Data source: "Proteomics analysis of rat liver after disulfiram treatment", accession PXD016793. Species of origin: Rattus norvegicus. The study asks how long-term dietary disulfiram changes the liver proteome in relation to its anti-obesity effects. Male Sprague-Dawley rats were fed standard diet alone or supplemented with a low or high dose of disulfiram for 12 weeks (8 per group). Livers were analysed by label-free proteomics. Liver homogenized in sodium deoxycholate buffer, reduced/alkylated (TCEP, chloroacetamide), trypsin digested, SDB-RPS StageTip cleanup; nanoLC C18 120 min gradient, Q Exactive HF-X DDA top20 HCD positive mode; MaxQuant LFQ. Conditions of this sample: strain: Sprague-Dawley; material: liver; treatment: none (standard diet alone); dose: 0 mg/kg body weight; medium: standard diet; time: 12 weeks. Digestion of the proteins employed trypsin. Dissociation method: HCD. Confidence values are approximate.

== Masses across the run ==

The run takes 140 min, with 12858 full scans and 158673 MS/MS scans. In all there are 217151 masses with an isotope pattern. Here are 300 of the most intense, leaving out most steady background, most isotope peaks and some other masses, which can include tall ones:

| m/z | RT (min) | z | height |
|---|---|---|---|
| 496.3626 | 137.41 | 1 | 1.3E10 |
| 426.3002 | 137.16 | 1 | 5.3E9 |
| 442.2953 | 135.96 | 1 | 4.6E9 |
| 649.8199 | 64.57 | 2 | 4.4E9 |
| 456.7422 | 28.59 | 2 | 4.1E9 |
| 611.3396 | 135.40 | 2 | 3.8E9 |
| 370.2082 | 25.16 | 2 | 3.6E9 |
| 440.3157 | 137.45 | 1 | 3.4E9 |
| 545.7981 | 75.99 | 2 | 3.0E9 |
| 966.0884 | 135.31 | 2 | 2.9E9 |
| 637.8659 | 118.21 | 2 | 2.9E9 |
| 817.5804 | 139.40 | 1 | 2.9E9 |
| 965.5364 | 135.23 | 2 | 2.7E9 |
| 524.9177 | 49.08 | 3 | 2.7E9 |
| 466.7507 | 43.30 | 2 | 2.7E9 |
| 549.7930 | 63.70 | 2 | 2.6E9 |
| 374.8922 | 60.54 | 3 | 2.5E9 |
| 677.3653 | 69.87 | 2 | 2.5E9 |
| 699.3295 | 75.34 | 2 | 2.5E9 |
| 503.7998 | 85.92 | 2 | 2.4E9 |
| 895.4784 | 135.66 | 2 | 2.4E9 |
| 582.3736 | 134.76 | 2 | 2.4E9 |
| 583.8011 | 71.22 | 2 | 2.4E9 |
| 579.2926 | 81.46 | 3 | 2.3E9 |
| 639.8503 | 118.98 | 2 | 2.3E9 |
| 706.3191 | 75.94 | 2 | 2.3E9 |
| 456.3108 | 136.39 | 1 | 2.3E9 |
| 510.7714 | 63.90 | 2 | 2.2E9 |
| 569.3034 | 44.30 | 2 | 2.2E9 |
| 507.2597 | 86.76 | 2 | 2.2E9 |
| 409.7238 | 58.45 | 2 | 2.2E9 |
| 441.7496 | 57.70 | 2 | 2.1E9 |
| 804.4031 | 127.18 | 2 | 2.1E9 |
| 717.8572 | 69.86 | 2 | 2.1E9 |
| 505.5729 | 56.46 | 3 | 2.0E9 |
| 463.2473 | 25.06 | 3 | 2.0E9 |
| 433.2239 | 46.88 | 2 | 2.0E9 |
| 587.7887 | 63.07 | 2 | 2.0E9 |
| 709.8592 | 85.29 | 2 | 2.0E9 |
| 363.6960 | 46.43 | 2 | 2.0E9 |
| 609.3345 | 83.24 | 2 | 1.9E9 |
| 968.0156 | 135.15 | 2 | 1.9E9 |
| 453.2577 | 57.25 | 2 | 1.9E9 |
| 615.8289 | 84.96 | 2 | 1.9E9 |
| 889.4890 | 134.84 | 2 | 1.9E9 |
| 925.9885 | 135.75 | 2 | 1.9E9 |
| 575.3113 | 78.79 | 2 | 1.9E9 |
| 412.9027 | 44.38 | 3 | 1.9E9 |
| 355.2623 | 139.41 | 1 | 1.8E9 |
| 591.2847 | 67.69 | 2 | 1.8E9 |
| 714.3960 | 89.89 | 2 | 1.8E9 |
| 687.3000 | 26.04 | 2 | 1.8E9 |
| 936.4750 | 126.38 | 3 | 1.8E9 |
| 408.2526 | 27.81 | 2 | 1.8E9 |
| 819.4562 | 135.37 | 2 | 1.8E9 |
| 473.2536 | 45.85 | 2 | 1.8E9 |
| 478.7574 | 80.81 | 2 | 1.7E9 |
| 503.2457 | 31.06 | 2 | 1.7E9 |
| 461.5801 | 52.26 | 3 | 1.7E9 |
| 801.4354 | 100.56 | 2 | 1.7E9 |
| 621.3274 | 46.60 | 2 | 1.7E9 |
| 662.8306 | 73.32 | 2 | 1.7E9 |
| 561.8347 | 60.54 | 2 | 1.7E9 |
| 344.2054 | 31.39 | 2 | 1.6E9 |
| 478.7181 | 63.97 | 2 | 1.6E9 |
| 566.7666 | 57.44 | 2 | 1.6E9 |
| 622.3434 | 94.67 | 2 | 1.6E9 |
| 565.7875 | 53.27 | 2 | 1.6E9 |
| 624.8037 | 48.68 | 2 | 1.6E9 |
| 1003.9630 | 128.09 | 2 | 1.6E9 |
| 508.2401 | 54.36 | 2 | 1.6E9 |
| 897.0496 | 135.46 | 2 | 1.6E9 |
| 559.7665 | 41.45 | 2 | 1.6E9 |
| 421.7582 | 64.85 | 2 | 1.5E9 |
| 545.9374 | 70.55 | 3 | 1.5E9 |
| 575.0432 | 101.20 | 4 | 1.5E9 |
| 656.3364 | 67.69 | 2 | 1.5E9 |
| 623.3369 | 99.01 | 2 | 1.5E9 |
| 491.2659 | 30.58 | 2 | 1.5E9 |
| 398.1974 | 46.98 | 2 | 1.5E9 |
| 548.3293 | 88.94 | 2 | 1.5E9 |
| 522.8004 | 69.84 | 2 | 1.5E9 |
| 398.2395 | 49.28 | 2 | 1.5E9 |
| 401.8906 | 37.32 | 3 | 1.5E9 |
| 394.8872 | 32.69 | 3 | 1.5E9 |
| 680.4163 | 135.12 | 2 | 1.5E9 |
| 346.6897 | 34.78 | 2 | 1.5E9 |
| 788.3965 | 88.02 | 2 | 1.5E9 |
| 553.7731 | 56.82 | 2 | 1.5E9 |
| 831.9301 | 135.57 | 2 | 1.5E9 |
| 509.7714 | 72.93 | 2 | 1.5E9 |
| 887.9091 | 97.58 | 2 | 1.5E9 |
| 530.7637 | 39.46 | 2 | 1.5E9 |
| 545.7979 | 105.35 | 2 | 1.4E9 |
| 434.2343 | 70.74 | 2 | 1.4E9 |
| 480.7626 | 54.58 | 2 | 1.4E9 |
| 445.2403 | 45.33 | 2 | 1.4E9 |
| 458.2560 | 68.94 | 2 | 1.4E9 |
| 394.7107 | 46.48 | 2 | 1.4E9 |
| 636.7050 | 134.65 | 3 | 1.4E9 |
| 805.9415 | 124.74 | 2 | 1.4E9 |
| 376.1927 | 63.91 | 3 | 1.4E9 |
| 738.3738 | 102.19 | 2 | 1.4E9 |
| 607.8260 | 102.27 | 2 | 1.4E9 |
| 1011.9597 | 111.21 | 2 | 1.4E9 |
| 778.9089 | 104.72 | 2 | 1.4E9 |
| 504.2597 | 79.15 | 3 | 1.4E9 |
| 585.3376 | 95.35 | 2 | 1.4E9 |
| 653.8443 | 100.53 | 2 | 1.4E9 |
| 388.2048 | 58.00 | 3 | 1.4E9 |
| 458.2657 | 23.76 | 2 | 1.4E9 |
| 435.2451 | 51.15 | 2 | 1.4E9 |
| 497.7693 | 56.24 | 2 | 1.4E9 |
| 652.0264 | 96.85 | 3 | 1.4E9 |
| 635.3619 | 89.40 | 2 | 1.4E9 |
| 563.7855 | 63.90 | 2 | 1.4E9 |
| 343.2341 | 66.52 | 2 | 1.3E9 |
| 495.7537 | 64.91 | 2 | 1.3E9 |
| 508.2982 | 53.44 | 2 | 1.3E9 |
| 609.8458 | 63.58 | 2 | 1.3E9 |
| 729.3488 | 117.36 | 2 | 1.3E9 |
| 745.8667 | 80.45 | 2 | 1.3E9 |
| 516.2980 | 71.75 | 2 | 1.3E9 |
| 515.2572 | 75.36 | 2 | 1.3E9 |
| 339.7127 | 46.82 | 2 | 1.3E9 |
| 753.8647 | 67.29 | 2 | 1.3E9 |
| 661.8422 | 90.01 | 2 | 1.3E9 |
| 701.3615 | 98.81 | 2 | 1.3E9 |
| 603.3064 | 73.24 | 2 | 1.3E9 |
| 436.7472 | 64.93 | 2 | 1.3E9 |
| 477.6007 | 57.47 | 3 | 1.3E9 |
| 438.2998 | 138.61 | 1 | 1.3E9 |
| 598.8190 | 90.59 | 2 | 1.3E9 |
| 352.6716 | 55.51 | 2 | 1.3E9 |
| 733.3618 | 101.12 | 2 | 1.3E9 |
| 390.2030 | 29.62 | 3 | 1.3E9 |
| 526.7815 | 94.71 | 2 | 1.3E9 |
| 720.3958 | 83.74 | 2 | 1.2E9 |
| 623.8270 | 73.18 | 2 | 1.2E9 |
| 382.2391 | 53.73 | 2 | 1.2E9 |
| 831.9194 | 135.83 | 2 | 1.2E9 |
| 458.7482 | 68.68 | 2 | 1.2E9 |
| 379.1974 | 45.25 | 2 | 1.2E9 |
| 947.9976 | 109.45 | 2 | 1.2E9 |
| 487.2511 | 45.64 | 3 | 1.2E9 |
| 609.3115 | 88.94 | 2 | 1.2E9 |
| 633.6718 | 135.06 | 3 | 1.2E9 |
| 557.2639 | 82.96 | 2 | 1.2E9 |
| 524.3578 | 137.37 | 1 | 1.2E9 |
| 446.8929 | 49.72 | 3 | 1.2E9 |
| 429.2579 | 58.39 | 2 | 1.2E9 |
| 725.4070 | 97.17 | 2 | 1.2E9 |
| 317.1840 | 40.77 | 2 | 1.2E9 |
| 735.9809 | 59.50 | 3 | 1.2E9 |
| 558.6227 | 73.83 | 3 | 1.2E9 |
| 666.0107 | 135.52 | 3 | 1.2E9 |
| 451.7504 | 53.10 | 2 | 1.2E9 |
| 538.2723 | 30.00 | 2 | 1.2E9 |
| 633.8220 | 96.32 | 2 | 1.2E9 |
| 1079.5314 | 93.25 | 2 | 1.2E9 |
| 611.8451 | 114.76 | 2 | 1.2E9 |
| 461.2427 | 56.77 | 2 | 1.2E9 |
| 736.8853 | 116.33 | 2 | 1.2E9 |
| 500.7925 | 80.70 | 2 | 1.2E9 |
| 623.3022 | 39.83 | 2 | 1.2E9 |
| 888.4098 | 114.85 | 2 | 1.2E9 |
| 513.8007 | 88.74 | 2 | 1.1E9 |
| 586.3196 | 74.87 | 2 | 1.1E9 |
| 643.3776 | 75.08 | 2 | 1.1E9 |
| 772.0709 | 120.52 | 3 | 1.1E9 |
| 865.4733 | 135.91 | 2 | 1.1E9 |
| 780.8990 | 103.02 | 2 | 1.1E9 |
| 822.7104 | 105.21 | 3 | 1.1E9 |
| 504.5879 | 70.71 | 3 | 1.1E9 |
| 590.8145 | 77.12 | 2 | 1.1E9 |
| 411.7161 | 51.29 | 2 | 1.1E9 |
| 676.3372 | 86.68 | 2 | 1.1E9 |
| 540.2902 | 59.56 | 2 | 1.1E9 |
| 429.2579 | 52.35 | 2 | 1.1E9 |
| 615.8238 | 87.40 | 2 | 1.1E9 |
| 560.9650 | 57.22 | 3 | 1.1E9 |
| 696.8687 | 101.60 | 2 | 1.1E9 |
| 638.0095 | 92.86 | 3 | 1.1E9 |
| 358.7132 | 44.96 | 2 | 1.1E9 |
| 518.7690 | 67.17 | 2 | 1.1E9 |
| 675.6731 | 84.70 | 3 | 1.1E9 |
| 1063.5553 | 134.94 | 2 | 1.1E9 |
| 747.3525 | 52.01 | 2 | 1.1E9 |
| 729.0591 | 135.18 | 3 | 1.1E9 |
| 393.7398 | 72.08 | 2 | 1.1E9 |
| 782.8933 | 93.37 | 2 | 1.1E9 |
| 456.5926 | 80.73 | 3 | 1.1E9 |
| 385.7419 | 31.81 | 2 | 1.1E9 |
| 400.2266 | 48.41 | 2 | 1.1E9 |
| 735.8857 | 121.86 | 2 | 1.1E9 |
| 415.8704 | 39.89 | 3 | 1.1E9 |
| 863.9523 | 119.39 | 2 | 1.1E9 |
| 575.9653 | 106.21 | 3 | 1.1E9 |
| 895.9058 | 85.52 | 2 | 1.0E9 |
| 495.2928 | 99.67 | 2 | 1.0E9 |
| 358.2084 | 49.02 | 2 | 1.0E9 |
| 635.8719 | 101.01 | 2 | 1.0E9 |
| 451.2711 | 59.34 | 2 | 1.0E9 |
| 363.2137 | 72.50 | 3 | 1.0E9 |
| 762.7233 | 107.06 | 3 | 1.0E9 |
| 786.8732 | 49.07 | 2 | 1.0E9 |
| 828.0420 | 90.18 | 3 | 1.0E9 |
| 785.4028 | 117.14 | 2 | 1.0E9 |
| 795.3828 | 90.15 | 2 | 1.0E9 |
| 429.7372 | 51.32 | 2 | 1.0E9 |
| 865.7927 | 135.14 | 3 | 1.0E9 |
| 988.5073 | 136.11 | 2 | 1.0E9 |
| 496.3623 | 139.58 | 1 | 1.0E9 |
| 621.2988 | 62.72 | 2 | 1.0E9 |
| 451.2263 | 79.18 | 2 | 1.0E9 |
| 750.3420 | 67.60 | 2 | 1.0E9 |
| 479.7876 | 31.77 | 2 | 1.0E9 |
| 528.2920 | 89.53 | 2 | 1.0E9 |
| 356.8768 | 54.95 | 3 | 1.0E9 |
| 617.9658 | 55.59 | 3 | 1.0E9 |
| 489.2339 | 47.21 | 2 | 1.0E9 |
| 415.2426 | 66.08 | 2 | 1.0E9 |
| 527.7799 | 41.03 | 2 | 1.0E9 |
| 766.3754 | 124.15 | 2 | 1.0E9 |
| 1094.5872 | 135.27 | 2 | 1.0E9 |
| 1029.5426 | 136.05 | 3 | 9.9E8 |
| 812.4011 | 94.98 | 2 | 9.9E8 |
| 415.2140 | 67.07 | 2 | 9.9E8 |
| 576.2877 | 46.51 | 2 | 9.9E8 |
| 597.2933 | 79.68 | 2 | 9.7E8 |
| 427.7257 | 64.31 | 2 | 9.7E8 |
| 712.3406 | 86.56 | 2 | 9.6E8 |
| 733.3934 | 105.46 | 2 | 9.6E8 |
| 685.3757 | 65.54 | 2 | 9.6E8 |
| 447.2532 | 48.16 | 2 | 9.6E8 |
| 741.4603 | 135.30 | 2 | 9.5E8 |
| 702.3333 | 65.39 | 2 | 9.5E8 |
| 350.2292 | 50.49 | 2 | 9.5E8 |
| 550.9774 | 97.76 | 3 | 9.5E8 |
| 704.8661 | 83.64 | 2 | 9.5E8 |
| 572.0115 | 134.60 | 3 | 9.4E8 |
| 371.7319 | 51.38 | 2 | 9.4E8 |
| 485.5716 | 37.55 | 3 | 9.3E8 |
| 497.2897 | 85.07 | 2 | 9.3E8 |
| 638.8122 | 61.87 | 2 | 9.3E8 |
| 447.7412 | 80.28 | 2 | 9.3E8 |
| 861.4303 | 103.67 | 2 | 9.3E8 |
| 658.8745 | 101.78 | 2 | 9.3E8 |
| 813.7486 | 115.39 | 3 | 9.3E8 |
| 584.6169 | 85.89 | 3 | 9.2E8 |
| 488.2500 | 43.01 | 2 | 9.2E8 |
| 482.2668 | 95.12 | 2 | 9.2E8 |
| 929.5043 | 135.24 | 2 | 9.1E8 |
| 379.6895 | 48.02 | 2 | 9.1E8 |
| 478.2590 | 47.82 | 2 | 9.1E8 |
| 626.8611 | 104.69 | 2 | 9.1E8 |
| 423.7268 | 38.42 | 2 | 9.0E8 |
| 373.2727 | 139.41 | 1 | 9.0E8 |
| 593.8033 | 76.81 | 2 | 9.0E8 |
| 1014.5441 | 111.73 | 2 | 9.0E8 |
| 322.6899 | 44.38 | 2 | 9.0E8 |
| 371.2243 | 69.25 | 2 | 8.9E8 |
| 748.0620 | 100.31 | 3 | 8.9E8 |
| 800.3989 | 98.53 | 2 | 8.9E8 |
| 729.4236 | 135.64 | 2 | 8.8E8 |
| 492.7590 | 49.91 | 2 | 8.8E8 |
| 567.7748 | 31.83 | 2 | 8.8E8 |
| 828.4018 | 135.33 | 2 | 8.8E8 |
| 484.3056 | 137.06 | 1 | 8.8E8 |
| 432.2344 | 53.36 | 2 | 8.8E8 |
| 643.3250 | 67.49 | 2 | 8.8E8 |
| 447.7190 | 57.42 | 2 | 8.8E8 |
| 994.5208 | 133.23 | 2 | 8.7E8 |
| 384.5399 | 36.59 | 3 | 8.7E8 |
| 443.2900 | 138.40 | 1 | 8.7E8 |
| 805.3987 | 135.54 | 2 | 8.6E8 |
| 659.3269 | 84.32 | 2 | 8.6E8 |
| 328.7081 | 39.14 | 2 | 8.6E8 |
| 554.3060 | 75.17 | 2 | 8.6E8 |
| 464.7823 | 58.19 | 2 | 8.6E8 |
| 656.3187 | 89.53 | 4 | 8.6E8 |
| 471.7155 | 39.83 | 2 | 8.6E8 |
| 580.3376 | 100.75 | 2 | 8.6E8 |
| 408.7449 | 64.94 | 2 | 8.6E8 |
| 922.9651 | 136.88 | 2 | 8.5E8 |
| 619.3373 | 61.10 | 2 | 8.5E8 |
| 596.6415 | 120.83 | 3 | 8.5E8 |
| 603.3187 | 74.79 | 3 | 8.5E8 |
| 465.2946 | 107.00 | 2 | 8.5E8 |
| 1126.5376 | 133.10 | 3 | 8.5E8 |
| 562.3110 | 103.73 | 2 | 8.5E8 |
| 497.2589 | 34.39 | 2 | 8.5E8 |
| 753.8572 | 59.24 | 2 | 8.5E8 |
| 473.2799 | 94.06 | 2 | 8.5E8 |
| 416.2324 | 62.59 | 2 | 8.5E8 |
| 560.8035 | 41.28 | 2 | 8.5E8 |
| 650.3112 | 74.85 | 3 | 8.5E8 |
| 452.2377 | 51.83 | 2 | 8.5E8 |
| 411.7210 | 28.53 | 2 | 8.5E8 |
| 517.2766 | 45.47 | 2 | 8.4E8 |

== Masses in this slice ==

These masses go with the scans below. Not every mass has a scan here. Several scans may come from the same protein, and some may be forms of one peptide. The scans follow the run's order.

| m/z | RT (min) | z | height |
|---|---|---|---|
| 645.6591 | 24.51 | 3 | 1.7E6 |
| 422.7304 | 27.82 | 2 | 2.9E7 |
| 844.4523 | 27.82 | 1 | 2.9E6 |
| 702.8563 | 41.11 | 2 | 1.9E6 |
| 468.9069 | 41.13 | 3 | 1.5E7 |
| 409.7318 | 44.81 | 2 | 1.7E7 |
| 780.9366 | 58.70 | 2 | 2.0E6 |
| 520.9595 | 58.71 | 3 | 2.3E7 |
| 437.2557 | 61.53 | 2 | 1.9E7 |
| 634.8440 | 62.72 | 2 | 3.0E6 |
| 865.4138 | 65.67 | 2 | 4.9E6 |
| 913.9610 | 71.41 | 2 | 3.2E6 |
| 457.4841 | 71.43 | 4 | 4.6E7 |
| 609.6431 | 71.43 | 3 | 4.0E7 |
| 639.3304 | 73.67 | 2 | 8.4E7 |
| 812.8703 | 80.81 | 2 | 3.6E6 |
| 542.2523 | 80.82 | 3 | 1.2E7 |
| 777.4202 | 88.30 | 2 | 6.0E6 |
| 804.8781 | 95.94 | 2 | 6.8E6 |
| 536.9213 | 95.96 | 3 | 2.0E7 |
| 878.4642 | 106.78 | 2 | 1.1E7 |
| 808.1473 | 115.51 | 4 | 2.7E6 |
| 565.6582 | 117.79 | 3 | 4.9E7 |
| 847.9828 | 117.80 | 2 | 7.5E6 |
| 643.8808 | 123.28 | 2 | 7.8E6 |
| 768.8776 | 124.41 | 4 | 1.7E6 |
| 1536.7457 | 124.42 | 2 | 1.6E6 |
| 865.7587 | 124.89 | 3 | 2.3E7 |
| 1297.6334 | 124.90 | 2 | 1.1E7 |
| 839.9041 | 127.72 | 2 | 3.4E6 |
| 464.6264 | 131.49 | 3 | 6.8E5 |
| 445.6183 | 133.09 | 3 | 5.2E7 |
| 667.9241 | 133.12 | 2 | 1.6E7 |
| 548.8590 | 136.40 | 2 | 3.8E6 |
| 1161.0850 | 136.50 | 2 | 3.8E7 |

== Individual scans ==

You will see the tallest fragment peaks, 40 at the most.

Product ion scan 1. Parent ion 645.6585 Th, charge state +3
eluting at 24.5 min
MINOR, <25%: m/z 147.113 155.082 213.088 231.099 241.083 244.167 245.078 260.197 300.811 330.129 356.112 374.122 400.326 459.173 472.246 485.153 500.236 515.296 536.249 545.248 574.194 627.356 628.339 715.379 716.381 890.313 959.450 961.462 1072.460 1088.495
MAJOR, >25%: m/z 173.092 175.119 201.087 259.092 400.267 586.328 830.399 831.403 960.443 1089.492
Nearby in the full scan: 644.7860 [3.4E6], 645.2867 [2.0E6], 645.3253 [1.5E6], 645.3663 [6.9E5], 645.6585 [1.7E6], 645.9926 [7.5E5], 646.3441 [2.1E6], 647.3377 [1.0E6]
Shortlist: no confident match

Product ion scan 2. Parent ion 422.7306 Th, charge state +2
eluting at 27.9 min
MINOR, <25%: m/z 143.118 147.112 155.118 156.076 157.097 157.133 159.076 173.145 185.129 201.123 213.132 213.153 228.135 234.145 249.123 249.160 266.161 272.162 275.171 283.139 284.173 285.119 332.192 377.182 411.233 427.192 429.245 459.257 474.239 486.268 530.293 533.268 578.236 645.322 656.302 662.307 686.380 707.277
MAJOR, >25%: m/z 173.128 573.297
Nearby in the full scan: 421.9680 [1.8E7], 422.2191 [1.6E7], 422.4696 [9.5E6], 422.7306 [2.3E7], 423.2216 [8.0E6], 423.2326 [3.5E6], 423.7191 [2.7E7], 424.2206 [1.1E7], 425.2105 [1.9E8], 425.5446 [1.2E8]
Shortlist:
#1 SALSGPGQK (prob. 99%)
Peaks accounted for:
- 147.112: y1
- 159.076: b2
- 272.162: b3
- 275.171: y2
- 283.139: int(PGQ)
- 332.192: y3
- 411.233: y4-H2O
- 429.245: y4
- 486.268: y5
- 573.297: y6
- 686.380: y7

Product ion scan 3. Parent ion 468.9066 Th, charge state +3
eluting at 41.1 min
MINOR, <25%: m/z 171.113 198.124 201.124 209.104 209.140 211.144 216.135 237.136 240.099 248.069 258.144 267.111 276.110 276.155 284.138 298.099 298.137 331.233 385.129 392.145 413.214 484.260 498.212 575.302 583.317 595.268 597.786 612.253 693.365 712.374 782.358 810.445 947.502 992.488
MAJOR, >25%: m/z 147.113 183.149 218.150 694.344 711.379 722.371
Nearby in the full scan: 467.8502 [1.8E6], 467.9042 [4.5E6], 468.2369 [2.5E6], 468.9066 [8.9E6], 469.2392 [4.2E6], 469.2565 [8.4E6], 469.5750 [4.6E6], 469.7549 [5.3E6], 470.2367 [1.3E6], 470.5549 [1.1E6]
Shortlist:
#1 PISC[Carbamidomethyl]HVQVAHEK (prob. 99%)
Peaks accounted for:
- 147.113: y1
- 171.113: int(VA)
- 183.149: a2
- 201.124: int(IS)
- 209.104: int(AH)
- 209.140: int(HV-CO)
- 211.144: b2
- 237.136: int(HV)
- 248.069: int(SC[Carbamidomethyl])
- 258.144: y2-H2O
- 267.111: int(HE)
- 276.155: y2
- 298.099: int(C[Carbamidomethyl]H)
- 298.137: b5^2
- 385.129: int(SC[Carbamidomethyl]H)
- 413.214: y3
- 498.212: int(ISC[Carbamidomethyl]H)
- 583.317: y5
- 595.268: b5
- 597.786: y10^2
- 693.365: y6-H2O
- 694.344: b6
- 711.379: y6
- 810.445: y7
- 947.502: y8
- 992.488: b9

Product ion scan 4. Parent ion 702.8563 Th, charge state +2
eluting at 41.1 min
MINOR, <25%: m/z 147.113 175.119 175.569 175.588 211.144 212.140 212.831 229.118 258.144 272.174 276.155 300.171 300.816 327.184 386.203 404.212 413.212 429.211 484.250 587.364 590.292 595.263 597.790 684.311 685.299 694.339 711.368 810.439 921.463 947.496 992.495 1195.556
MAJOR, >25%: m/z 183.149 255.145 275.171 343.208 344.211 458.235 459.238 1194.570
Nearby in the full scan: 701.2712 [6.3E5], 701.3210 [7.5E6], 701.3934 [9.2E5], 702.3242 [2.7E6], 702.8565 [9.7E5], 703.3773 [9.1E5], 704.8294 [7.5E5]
The same neutral mass as scan 3, at another charge and at about the same time. The peaks in common include that scan's b9, y1, y2, y3, y6, y7, y8 and y10^2.
Shortlist:
#1 PISC[Carbamidomethyl]HVQVAHEK (prob. 99%)
Peaks accounted for:
- 147.113: y1
- 183.149: a2
- 211.144: b2
- 258.144: y2-H2O
- 276.155: y2
- 413.212: y3
- 484.250: y4
- 595.263: b5
- 597.790: y10^2
- 694.339: b6
- 711.368: y6
- 810.439: y7
- 921.463: b8
- 947.496: y8
- 992.495: b9
- 1194.570: y10

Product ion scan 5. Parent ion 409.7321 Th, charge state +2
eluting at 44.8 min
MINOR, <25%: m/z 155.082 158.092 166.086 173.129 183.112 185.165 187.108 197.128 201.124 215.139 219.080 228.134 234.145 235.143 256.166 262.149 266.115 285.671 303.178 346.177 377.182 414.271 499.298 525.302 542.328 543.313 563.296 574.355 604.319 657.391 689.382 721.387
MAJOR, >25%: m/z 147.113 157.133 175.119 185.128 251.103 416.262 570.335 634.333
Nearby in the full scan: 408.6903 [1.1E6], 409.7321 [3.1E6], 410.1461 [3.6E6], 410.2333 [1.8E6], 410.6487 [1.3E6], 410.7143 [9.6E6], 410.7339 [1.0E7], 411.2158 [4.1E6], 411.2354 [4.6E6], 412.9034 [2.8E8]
Shortlist:
#1 ALAM[Oxidation]LQR (prob. 99%)
Peaks accounted for:
- 157.133: a2
- 158.092: y1-NH3
- 175.119: y1
- 185.128: b2
- 219.080: int(AM[Oxidation])
- 256.166: b3
- 303.178: y2
- 416.262: y3
- 499.298: y4-CH4SO
- 563.296: y4
- 570.335: y5-CH4SO
- 634.333: y5

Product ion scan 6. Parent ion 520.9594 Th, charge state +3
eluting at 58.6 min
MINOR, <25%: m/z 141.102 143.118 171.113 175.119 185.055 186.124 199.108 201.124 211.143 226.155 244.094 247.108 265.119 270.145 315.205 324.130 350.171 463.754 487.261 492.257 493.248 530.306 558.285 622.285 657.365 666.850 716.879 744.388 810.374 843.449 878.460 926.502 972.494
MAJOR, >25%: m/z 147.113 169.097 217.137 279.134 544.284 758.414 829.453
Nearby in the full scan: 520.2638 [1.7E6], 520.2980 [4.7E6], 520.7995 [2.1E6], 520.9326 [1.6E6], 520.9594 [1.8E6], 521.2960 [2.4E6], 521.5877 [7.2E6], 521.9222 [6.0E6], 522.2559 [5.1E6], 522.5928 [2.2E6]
Shortlist:
#1 KPTLDKPSAETFVK (prob. 90%)
Peaks accounted for:
- 147.113: y1
- 226.155: b2
- 716.879: y13^2
- 878.460: y8

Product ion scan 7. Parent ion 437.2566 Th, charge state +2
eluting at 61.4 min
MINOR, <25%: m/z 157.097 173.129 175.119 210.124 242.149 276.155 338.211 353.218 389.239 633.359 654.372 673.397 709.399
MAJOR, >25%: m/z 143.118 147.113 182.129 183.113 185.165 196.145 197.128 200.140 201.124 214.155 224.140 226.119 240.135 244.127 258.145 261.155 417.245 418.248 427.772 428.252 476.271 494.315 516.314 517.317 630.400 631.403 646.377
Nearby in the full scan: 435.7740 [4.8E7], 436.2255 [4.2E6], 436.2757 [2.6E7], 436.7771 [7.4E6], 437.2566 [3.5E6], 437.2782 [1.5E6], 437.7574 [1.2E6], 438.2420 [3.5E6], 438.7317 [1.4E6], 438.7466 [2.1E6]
Shortlist:
#1 QVGISLEK (prob. 99%)
Peaks accounted for:
- 147.113: y1
- 200.140: a2
- 210.124: b2-H2O
- 258.145: y2-H2O
- 276.155: y2
- 389.239: y3
- 428.252: precursor-H2O^2
- 476.271: y4
- 646.377: y6

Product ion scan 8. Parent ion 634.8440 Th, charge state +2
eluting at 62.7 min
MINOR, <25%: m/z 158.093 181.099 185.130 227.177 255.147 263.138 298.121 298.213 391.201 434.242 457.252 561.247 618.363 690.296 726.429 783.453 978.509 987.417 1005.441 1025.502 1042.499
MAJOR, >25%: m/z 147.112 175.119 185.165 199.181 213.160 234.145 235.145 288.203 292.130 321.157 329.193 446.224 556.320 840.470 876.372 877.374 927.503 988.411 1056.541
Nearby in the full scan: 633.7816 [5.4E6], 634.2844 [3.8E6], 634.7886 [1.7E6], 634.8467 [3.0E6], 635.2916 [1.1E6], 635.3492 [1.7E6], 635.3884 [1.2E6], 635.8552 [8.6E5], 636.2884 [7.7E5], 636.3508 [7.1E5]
Shortlist:
#1 ILQNHM[Oxidation]LDLR (prob. 90%)
Peaks accounted for:
- 158.093: y1-NH3
- 175.119: y1
- 199.181: a2
- 227.177: b2
- 288.203: y2
- 978.509: y8-CH4SO
- 1025.502: y8-NH3
- 1042.499: y8

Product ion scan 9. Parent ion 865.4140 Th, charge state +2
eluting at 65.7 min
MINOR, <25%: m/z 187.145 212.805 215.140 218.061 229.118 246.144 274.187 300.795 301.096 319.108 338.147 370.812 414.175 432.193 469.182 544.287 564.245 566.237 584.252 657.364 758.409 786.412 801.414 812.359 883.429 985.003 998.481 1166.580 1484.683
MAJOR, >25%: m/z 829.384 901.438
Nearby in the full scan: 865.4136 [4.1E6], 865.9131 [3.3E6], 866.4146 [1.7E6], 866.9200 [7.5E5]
Shortlist:
#1 RSTQALEDPPAC[Carbamidomethyl]GTLN (prob. 90%)
Peaks accounted for:
- 187.145: int(TL-CO)
- 215.140: int(TL)
- 218.061: int(C[Carbamidomethyl]G)
- 229.118: y2-NH3
- 246.144: y2
- 301.096: int(C[Carbamidomethyl]GT-H2O)
- 319.108: int(C[Carbamidomethyl]GT)
- 432.193: int(C[Carbamidomethyl]GTL)
- 544.287: b5
- 564.245: y5
- 584.252: int(PPAC[Carbamidomethyl]GT)
- 657.364: b6
- 786.412: b7
- 812.359: y8-NH3
- 829.384: y8
- 883.429: b8-H2O
- 901.438: b8
- 998.481: b9
- 1166.580: b11
- 1484.683: b14

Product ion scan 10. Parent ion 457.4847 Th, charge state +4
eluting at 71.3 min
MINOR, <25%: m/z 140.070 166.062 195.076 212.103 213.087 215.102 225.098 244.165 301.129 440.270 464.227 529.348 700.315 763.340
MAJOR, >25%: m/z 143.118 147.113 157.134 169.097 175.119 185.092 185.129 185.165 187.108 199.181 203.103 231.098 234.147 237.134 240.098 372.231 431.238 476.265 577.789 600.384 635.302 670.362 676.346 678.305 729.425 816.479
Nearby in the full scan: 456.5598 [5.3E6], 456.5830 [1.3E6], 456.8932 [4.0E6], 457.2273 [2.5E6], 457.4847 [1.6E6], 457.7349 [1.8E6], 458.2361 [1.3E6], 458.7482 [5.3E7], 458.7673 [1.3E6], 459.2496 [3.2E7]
Shortlist:
#1 EQTEDSALHGIEELKK (prob. 60%)
#2 another sequence or form (prob. 40%)
Peaks accounted for:
- 147.113: y1
- 240.098: b2-H2O
- 670.362: y12^2
- 816.479: y7

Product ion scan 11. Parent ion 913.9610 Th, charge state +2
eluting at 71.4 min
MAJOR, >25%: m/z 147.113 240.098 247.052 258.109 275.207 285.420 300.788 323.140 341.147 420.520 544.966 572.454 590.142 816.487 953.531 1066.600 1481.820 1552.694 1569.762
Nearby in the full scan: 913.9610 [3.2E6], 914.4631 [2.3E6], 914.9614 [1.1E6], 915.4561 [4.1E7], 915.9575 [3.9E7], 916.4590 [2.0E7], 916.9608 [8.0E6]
Shortlist:
#1 EQTEDSALHGIEELKK (prob. 90%)
Peaks accounted for:
- 147.113: y1
- 240.098: b2-H2O
- 258.109: b2
- 275.207: y2
- 341.147: b3-H2O
- 816.487: y7
- 953.531: y8
- 1552.694: b14

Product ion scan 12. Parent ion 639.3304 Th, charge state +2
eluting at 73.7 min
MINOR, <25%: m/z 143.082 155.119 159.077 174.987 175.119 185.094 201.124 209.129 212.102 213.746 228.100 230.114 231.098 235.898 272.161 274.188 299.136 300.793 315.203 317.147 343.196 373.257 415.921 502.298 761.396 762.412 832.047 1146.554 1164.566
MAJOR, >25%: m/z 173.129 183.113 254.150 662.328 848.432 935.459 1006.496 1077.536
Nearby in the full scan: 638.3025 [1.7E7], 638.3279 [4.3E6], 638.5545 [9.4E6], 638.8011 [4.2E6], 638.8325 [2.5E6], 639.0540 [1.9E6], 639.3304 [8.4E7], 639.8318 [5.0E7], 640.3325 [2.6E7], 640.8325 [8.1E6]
Shortlist:
#1 LSAASSVC[Carbamidomethyl]EVVR (prob. 99%)
Peaks accounted for:
- 143.082: int(AA)
- 159.077: int(SA)
- 173.129: a2
- 175.119: y1
- 183.113: b2-H2O
- 201.124: b2
- 212.102: int(SAA-H2O)
- 230.114: int(SAA)
- 254.150: b3-H2O
- 272.161: b3
- 274.188: y2
- 315.203: a4
- 317.147: int(SAAS)
- 343.196: b4
- 373.257: y3
- 502.298: y4
- 662.328: y5
- 761.396: y6
- 848.432: y7
- 935.459: y8
- 1006.496: y9
- 1077.536: y10
- 1146.554: y11-H2O
- 1164.566: y11

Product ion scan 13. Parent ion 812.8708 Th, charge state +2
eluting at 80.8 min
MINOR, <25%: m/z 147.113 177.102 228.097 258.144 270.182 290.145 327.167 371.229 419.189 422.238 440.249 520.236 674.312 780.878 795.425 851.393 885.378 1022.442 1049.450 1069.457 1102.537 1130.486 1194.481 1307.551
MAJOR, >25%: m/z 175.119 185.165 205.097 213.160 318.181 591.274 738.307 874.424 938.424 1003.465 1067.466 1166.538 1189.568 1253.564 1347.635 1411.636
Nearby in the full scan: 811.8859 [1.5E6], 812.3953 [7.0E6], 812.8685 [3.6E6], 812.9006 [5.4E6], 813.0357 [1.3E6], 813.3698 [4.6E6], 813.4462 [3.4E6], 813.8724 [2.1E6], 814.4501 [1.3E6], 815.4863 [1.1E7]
Shortlist:
#1 GFLIGDHSDM[Oxidation]FNQK (prob. 90%)
Peaks accounted for:
- 147.113: y1
- 177.102: a2
- 205.097: b2
- 258.144: y2-NH3
- 318.181: b3
- 780.878: precursor-CH4SO^2
- 885.378: y7
- 1022.442: y8
- 1130.486: y10-CH4SO
- 1194.481: y10

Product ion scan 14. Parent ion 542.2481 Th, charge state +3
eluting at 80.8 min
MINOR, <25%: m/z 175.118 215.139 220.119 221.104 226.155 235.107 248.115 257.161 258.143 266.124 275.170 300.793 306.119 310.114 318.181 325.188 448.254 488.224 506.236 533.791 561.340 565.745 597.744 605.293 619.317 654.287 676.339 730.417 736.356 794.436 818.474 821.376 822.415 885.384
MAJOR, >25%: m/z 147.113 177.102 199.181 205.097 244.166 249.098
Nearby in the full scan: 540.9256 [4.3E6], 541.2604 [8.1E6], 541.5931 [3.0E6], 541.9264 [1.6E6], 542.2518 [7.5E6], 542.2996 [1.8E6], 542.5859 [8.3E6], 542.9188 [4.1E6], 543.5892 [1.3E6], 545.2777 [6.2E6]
Same neutral mass as scan 13, at another charge and at about the same time. The peaks in common include that scan's b2, b3 and y1.
Shortlist:
#1 GFLIGDHSDM[Oxidation]FNQK (prob. 90%)
Peaks accounted for:
- 147.113: y1
- 177.102: a2
- 205.097: b2
- 257.161: y2-H2O
- 258.143: y2-NH3
- 275.170: y2
- 310.114: int(GDH)
- 318.181: b3
- 565.745: y10-CH4SO^2
- 597.744: y10^2
- 619.317: y5-CH4SO
- 654.287: y11^2
- 821.376: y7-CH4SO

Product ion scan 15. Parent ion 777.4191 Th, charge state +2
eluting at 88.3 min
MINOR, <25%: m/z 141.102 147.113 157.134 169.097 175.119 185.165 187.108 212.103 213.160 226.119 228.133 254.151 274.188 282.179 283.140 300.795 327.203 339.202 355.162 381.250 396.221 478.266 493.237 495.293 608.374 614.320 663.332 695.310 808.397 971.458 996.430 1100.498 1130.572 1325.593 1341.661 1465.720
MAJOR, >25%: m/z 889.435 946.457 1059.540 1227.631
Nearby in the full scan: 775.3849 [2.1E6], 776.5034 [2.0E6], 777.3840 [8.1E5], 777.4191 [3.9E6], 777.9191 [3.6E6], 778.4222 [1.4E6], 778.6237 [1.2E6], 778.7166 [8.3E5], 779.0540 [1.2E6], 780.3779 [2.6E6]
Shortlist:
#1 VLNPAIGPEGLSGSSR (prob. 99%)
Peaks accounted for:
- 141.102: int(PA-CO)
- 169.097: int(PA)
- 175.119: y1
- 185.165: a2
- 212.103: int(NP)
- 213.160: b2
- 228.133: int(LN)
- 282.179: int(PAI)
- 283.140: int(NPA)
- 327.203: b3
- 339.202: int(PAIG)
- 396.221: int(LNPA)
- 478.266: b5-NH3
- 493.237: y5
- 495.293: b5
- 608.374: b6
- 614.320: y13^2
- 889.435: y9
- 946.457: y10
- 1059.540: y11
- 1130.572: y12
- 1227.631: y13
- 1341.661: y14

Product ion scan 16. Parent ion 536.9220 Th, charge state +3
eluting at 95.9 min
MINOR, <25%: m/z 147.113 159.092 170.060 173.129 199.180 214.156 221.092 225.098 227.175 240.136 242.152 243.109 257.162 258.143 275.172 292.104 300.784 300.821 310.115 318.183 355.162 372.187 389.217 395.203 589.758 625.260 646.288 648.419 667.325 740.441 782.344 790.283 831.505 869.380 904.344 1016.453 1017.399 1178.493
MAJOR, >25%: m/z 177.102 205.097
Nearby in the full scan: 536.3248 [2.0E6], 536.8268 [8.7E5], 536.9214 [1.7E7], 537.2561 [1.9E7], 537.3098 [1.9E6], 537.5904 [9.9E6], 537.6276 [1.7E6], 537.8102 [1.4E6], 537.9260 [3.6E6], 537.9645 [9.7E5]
Against scan 14, the neutral mass is about 15.98 Da lighter. Shared peaks include that scan's b2, b3, y1 and y2. Shifted by that mass, divided by the ion's charge: that scan's y10^2 to 589.758, y11^2 to 646.288.
Shortlist:
#1 GFLIGDHSDMFNQK (prob. 99%)
Peaks accounted for:
- 147.113: y1
- 177.102: a2
- 199.180: int(LI-CO)
- 205.097: b2
- 225.098: int(HS)
- 227.175: int(LI)
- 243.109: int(NQ)
- 257.162: y2-H2O
- 258.143: y2-NH3
- 275.172: y2
- 310.115: int(GDH)
- 318.183: b3
- 372.187: y3-NH3
- 389.217: y3
- 589.758: y10^2
- 646.288: y11^2
- 667.325: y5
- 782.344: y6
- 869.380: y7
- 1178.493: y10

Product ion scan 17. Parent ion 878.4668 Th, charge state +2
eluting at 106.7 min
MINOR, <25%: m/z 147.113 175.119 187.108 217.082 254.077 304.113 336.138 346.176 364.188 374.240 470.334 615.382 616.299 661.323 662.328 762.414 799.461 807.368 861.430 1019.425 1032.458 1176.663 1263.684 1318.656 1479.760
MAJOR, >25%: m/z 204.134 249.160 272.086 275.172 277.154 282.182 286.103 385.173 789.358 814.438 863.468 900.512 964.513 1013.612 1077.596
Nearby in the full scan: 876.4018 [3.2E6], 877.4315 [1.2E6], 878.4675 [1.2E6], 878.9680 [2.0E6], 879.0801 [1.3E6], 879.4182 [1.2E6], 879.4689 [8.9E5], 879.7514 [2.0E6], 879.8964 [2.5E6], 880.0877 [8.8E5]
Shortlist:
#1 LYSESVLTTM[Oxidation]LQVAGK (prob. 99%)
Peaks accounted for:
- 147.113: y1
- 187.108: y2-NH3
- 204.134: y2
- 217.082: int(SE)
- 249.160: a2
- 275.172: y3
- 277.154: b2
- 286.103: int(SES-H2O)
- 304.113: int(SES)
- 346.176: b3-H2O
- 364.188: b3
- 374.240: y4
- 615.382: y6
- 661.323: b6-H2O
- 762.414: y7
- 799.461: y8-CH4SO
- 863.468: y8
- 900.512: y9-CH4SO
- 964.513: y9
- 1077.596: y10
- 1176.663: y11
- 1263.684: y12
- 1479.760: y14

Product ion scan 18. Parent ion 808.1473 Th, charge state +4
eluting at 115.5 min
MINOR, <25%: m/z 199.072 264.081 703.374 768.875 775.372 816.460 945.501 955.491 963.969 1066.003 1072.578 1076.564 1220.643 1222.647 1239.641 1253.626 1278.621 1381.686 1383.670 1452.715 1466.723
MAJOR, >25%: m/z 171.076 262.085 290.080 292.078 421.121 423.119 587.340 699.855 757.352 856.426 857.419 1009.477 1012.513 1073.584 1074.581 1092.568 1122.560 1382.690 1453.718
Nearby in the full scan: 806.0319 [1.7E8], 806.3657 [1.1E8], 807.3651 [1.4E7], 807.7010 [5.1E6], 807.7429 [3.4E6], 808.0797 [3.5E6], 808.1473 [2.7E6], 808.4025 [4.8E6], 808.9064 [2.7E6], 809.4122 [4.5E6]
Shortlist:
#1 RYQHVIETPEPGEWELSGYEAAVPITEK as its M+1 isotope (prob. 45%)
#2 another sequence or form (prob. 55%)
Peaks accounted for:
- 587.340: y5
- 768.875: b13^2
- 1253.626: b10
- 1382.690: y25-NH3^2

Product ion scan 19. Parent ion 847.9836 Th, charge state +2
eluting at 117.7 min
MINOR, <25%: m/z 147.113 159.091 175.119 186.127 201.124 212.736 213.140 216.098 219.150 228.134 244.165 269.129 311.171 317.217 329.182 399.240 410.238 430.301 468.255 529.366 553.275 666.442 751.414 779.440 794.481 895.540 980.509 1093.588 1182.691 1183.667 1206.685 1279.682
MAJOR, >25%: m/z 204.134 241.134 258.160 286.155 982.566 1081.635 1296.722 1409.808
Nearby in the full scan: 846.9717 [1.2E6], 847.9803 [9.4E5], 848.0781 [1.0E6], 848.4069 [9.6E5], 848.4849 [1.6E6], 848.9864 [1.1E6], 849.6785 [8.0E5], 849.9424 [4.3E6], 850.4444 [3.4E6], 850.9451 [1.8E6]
Shortlist:
#1 WVLNTVSTGAHVLLGK (prob. 99%)
Peaks accounted for:
- 147.113: y1
- 159.091: imm W
- 201.124: int(TV)
- 204.134: y2
- 216.098: int(NT)
- 228.134: int(LN)
- 258.160: a2
- 286.155: b2
- 311.171: int(LNT-H2O)
- 317.217: y3
- 329.182: int(LNT)
- 399.240: b3
- 430.301: y4
- 529.366: y5
- 794.481: y8
- 895.540: y9
- 982.566: y10
- 1081.635: y11
- 1182.691: y12
- 1279.682: y13-NH3
- 1296.722: y13
- 1409.808: y14

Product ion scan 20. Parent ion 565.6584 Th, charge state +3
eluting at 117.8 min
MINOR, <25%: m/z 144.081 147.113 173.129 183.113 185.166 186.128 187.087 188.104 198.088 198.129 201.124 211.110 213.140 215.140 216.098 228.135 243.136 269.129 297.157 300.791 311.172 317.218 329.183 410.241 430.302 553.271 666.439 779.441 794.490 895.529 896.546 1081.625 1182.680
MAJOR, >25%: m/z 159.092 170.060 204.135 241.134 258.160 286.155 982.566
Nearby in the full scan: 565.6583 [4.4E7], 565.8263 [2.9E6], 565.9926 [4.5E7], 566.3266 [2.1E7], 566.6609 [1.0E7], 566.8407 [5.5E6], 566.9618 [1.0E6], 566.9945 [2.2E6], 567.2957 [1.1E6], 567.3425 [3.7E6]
The same neutral mass as scan 19, at another charge and at about the same time. Recurring here: that scan's y2, y3, y4, y8, y9, y10, y11 and y12.
Shortlist:
#1 WVLNTVSTGAHVLLGK (prob. 99%)
Peaks accounted for:
- 147.113: y1
- 159.092: imm W
- 173.129: int(TV-CO)
- 183.113: int(TV-H2O)
- 188.104: int(NT-CO)
- 198.088: int(NT-H2O)
- 201.124: int(TV)
- 204.135: y2
- 216.098: int(NT)
- 228.135: int(LN)
- 258.160: a2
- 286.155: b2
- 311.172: int(LNT-H2O)
- 317.218: y3
- 329.183: int(LNT)
- 430.302: y4
- 666.439: y6
- 794.490: y8
- 895.529: y9
- 982.566: y10
- 1081.625: y11
- 1182.680: y12

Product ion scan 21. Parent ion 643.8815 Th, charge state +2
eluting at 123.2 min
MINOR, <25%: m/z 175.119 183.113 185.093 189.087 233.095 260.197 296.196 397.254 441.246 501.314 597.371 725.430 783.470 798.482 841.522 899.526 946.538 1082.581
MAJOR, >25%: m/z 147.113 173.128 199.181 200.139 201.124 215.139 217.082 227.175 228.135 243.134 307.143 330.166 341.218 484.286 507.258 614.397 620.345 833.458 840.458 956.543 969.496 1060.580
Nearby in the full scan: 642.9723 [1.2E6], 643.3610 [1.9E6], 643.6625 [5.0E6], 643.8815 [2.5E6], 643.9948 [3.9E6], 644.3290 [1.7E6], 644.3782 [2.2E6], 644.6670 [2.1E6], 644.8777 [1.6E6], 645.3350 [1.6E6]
Shortlist:
#1 LININVLSIC[Carbamidomethyl]K (prob. 99%)
Peaks accounted for:
- 147.113: y1
- 199.181: a2
- 227.175: b2
- 307.143: y2
- 341.218: b3
- 441.246: int(NINV)
- 507.258: y4
- 620.345: y5
- 833.458: y7
- 946.538: y8
- 1060.580: y9

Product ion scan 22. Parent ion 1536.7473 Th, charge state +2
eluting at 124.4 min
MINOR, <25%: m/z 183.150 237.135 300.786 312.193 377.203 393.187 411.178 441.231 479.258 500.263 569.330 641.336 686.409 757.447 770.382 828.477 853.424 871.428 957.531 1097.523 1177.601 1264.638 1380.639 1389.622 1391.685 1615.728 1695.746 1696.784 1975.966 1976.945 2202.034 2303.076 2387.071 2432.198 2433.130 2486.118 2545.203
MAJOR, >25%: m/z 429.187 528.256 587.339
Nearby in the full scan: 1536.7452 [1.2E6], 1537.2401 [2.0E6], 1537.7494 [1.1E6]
Shortlist:
#1 YQHVIETPEPGEWELSGYEAAVPITEK (prob. 99%)
Peaks accounted for:
- 237.135: int(HV)
- 312.193: int(PIT)
- 377.203: y3
- 411.178: b3-H2O
- 429.187: b3
- 441.231: int(IETP)
- 479.258: int(HVIE)
- 500.263: a4
- 528.256: b4
- 569.330: y5-H2O
- 587.339: y5
- 641.336: b5
- 686.409: y6
- 757.447: y7
- 770.382: b6
- 828.477: y8
- 853.424: b7-H2O
- 871.428: b7
- 957.531: y9
- 1097.523: b9
- 1177.601: y11
- 1264.638: y12
- 1380.639: b12
- 1695.746: b14
- 1975.966: y18
- 2202.034: y20
- 2303.076: y21
- 2387.071: b21
- 2486.118: b22
- 2545.203: y23

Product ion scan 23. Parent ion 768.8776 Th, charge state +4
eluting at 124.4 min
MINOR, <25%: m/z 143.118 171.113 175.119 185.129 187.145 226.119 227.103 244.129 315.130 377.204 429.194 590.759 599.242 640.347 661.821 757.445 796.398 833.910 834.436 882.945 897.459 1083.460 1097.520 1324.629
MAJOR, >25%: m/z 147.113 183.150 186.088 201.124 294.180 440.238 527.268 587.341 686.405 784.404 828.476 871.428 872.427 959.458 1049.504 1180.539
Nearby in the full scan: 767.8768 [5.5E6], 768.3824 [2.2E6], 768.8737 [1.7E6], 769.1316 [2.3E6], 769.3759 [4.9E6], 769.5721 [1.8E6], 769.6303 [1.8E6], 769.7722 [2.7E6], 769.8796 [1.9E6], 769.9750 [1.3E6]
Same neutral mass as scan 22, at another charge and at about the same time. The peaks in common include scan 22's b3, b7, b9, y3, y5, y6, y7 and y8.
Shortlist:
#1 YQHVIETPEPGEWELSGYEAAVPITEK (prob. 90%)
Peaks accounted for:
- 147.113: y1
- 377.204: y3
- 429.194: b3
- 587.341: y5
- 599.242: int(PGEWE)
- 686.405: y6
- 757.445: y7
- 828.476: y8
- 871.428: b7
- 872.427: b7 isotope
- 1097.520: b9

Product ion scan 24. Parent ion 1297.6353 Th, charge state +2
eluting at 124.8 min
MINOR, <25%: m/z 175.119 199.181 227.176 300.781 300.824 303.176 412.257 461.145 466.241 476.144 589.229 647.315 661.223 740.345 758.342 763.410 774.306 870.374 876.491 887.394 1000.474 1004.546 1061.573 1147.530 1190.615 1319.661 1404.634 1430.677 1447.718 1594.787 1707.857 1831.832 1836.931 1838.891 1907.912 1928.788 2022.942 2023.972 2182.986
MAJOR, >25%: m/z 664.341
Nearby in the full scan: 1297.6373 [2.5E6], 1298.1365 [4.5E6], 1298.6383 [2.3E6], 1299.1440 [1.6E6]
Shortlist:
#1 LLGQC[Carbamidomethyl]DAEIFQEEGQIVPTYQR (prob. 99%)
Peaks accounted for:
- 175.119: y1
- 199.181: a2
- 227.176: b2
- 303.176: y2
- 412.257: b4
- 461.145: int(GQC[Carbamidomethyl]D)
- 466.241: y3
- 476.144: int(C[Carbamidomethyl]DAE)
- 647.315: y5-NH3
- 664.341: y5
- 740.345: b7-H2O
- 758.342: b7
- 763.410: y6
- 870.374: b8-NH3
- 876.491: y7
- 887.394: b8
- 1000.474: b9
- 1004.546: y8
- 1061.573: y9
- 1147.530: b10
- 1190.615: y10
- 1319.661: y11
- 1404.634: b12
- 1430.677: y12-NH3
- 1447.718: y12
- 1594.787: y13
- 1707.857: y14
- 1831.832: b16
- 1836.931: y15
- 1907.912: y16
- 2022.942: y17
- 2182.986: y18

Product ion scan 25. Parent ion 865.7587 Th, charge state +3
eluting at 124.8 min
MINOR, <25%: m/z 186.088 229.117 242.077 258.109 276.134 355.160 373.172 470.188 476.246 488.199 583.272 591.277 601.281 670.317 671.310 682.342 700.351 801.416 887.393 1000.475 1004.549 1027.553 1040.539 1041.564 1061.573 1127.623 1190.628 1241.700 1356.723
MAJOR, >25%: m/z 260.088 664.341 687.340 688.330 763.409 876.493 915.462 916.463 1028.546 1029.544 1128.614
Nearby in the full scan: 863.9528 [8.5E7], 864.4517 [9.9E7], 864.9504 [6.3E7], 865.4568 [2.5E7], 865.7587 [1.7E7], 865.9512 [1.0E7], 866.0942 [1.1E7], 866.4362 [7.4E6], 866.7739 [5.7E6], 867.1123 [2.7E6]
Shortlist:
#1 LLGQC[Carbamidomethyl]DAEIFQEEGQIVPTYQR as its M+1 isotope (prob. 90%)
Peaks accounted for:
- 664.341: y5
- 763.409: y6
- 876.493: y7
- 887.393: b8
- 1000.475: b9
- 1004.549: y8
- 1061.573: y9

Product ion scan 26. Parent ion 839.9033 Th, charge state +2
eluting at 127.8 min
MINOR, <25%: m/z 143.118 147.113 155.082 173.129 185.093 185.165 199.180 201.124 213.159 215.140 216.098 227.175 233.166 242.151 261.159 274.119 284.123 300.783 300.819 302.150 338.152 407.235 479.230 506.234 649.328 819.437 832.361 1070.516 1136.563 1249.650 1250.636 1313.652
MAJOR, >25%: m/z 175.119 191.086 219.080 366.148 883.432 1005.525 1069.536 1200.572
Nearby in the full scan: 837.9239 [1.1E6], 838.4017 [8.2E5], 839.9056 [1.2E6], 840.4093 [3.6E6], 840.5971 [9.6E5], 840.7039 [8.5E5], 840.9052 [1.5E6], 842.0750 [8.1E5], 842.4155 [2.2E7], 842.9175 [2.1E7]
Shortlist:
#1 M[Oxidation]AFLMSVSFNQLM[Oxidation]K (prob. 99%)
Peaks accounted for:
- 147.113: y1
- 155.082: b2-CH4SO
- 191.086: a2
- 219.080: b2
- 233.166: int(FL-CO)
- 242.151: int(QL)
- 261.159: int(FL)
- 302.150: b3-CH4SO
- 338.152: a3
- 366.148: b3
- 407.235: y3
- 479.230: b4
- 649.328: y5
- 819.437: y7-CH4SO
- 883.432: y7
- 1069.536: y9
- 1200.572: y10
- 1313.652: y11

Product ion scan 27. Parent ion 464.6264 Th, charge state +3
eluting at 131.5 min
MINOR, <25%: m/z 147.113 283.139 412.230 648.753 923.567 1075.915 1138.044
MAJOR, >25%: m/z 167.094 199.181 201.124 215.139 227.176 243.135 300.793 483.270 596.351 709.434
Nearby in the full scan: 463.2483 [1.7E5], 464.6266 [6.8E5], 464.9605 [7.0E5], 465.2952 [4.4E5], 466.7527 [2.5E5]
Shortlist:
#1 ILLETLLLAAH[Carbamidomethyl]K (prob. 70%)
#2 another sequence or form (prob. 30%)
Peaks accounted for:
- 147.113: y1
- 199.181: a2
- 215.139: int(TL)
- 227.176: b2
- 243.135: int(LE)
- 412.230: y3
- 483.270: y4
- 596.351: y5
- 709.434: y6
- 923.567: y8

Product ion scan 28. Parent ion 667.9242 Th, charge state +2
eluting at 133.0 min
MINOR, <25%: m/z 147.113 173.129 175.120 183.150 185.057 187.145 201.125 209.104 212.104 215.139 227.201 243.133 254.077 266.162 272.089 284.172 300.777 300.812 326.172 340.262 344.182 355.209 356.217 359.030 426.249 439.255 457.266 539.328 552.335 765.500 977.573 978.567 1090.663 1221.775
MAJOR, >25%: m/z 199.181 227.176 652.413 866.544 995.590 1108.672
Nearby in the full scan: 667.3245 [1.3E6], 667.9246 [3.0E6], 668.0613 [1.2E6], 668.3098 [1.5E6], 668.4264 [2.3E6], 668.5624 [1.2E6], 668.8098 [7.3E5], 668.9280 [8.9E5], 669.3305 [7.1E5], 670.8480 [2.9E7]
Shortlist:
#1 ILLETLLLAAHK (prob. 99%)
Peaks accounted for:
- 147.113: y1
- 187.145: int(TL-CO)
- 199.181: a2
- 209.104: int(AH)
- 215.139: int(TL)
- 227.176: b2
- 243.133: int(LE)
- 266.162: y2-H2O
- 284.172: y2
- 326.172: int(LET-H2O)
- 340.262: b3
- 344.182: int(LET)
- 355.209: y3
- 356.217: int(LLE)
- 426.249: y4
- 457.266: int(LLET)
- 539.328: y5
- 552.335: b5-H2O
- 652.413: y6
- 765.500: y7
- 866.544: y8
- 977.573: y9-H2O
- 978.567: y9-NH3
- 995.590: y9
- 1090.663: y10-H2O
- 1108.672: y10

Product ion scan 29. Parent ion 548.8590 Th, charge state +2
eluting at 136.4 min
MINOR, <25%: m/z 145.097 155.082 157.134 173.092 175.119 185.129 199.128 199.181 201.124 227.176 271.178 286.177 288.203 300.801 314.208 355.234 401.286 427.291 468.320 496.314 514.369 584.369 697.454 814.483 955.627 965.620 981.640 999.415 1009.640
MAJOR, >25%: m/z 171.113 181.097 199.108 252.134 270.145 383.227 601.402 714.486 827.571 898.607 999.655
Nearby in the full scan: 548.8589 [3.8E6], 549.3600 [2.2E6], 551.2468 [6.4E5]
Shortlist:
#1 PTALLSLLLR (prob. 99%)
Peaks accounted for:
- 145.097: int(TA-CO)
- 155.082: int(TA-H2O)
- 157.134: int(AL-CO)
- 171.113: a2
- 173.092: int(TA)
- 175.119: y1
- 181.097: b2-H2O
- 185.129: int(AL)
- 199.108: b2
- 199.181: int(LL-CO)
- 201.124: int(LS)
- 227.176: int(LL)
- 252.134: b3-H2O
- 270.145: b3
- 271.178: y2-NH3
- 286.177: int(TAL)
- 288.203: y2
- 314.208: int(LLS)
- 355.234: a4
- 383.227: b4
- 401.286: y3
- 427.291: int(LLSL)
- 468.320: a5
- 496.314: b5
- 514.369: y4
- 601.402: y5
- 697.454: y6-NH3
- 714.486: y6
- 827.571: y7
- 898.607: y8
- 981.640: y9-H2O
- 999.655: y9

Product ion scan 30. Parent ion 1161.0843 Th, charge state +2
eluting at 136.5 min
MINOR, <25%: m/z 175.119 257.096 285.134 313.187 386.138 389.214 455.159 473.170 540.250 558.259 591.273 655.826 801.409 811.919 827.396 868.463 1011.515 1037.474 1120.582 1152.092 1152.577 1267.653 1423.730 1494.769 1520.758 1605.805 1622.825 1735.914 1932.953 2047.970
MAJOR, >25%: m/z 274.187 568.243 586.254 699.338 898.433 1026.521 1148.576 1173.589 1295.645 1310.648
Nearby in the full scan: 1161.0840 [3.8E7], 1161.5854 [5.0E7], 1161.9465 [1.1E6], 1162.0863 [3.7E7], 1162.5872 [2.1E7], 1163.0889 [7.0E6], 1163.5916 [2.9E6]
Shortlist:
#1 C[Pyro-carbamidomethyl]IESLLQAIHFPQPLSDDVR (prob. 75%)
#2 another sequence or form (prob. 25%)
Peaks accounted for:
- 175.119: y1
- 257.096: b2
- 274.187: y2
- 285.134: int(HF)
- 313.187: int(LQA)
- 386.138: b3
- 389.214: y3
- 455.159: b4-H2O
- 473.170: b4
- 558.259: a5
- 568.243: b5-H2O
- 586.254: b5
- 591.273: y5
- 655.826: y11^2
- 699.338: b6
- 801.409: y7
- 811.919: y14^2
- 827.396: b7
- 868.463: y15^2
- 898.433: b8
- 1011.515: b9
- 1026.521: y9
- 1120.582: a10
- 1148.576: b10
- 1152.577: precursor-NH3^2
- 1173.589: y10
- 1267.653: a11
- 1295.645: b11
- 1310.648: y11
- 1423.730: y12
- 1494.769: y13
- 1520.758: b13
- 1605.805: y14-NH3
- 1622.825: y14
- 1735.914: y15
- 1932.953: b17
- 2047.970: b18

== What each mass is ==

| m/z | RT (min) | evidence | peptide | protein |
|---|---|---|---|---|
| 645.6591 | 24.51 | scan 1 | no label | - |
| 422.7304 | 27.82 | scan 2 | SALSGPGQK | Gckr |
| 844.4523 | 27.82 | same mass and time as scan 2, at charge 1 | SALSGPGQK | Gckr |
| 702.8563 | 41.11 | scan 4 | PISC[Carbamidomethyl]HVQVAHEK | Gckr |
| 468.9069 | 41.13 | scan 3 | PISC[Carbamidomethyl]HVQVAHEK | Gckr |
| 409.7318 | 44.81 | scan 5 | ALAM[Oxidation]LQR | Gckr |
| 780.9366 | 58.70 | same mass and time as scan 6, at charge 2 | KPTLDKPSAETFVK | Hsd17b12 |
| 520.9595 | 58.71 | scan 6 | KPTLDKPSAETFVK | Hsd17b12 |
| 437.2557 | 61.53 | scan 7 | QVGISLEK | Gckr |
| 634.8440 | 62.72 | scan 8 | ILQNHM[Oxidation]LDLR | Gckr |
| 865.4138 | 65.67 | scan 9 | RSTQALEDPPAC[Carbamidomethyl]GTLN | Gckr |
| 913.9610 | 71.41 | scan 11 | EQTEDSALHGIEELKK | Gckr |
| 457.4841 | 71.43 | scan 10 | EQTEDSALHGIEELKK (uncertain) | Gckr, if the peptide is right |
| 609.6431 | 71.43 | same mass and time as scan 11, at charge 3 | EQTEDSALHGIEELKK | Gckr |
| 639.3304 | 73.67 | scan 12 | LSAASSVC[Carbamidomethyl]EVVR | Gckr |
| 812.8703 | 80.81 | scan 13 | GFLIGDHSDM[Oxidation]FNQK | Gckr |
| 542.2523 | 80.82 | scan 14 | GFLIGDHSDM[Oxidation]FNQK | Gckr |
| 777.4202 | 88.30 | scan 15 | VLNPAIGPEGLSGSSR | Gckr |
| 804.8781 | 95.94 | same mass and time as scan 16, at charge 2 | GFLIGDHSDMFNQK | Gckr |
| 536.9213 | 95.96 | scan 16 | GFLIGDHSDMFNQK | Gckr |
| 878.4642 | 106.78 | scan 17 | LYSESVLTTM[Oxidation]LQVAGK | Gckr |
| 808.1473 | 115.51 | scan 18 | RYQHVIETPEPGEWELSGYEAAVPITEK as its M+1 isotope (only a guess) | Gckr, if the peptide is right |
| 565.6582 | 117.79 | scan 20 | WVLNTVSTGAHVLLGK | Gckr |
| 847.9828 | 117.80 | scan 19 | WVLNTVSTGAHVLLGK | Gckr |
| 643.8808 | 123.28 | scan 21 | LININVLSIC[Carbamidomethyl]K | Hsd17b12 |
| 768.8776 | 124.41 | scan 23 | YQHVIETPEPGEWELSGYEAAVPITEK | Gckr |
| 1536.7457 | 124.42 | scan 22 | YQHVIETPEPGEWELSGYEAAVPITEK | Gckr |
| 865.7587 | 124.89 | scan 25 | LLGQC[Carbamidomethyl]DAEIFQEEGQIVPTYQR as its M+1 isotope | Gckr |
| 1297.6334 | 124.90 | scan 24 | LLGQC[Carbamidomethyl]DAEIFQEEGQIVPTYQR | Gckr |
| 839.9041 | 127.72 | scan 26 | M[Oxidation]AFLMSVSFNQLM[Oxidation]K | Gckr |
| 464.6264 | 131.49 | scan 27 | ILLETLLLAAH[Carbamidomethyl]K (uncertain) | Gckr, if the peptide is right |
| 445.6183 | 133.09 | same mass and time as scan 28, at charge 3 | ILLETLLLAAHK | Gckr |
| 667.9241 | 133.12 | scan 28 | ILLETLLLAAHK | Gckr |
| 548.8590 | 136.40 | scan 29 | PTALLSLLLR | Gckr |
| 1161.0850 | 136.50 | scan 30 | C[Pyro-carbamidomethyl]IESLLQAIHFPQPLSDDVR (uncertain) | Gckr, if the peptide is right |

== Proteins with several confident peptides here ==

- Scans 2, 3, 4, 5, 7, 8, 9, 11, 12, 13, 14, 15, 16, 17, 19, 20, 22, 23, 24, 25, 26, 28 and 29: 17 peptides of Glucokinase regulatory protein (Gckr, Q07071). These scans cover residues 7-33, 52-89, 113-126, 150-165, 244-259, 268-279, 319-326, 362-375, 484-509, 519-525, 556-567, 572-581 and 591-627 of its 627 residues. Scans 10, 18, 27 and 30 may belong here too.
- Scans 6 and 21: 2 peptides of Very-long-chain 3-oxoacyl-CoA reductase (Hsd17b12, Q6P7R8). These scans cover residues 157-167 and 244-257 of its 312 residues.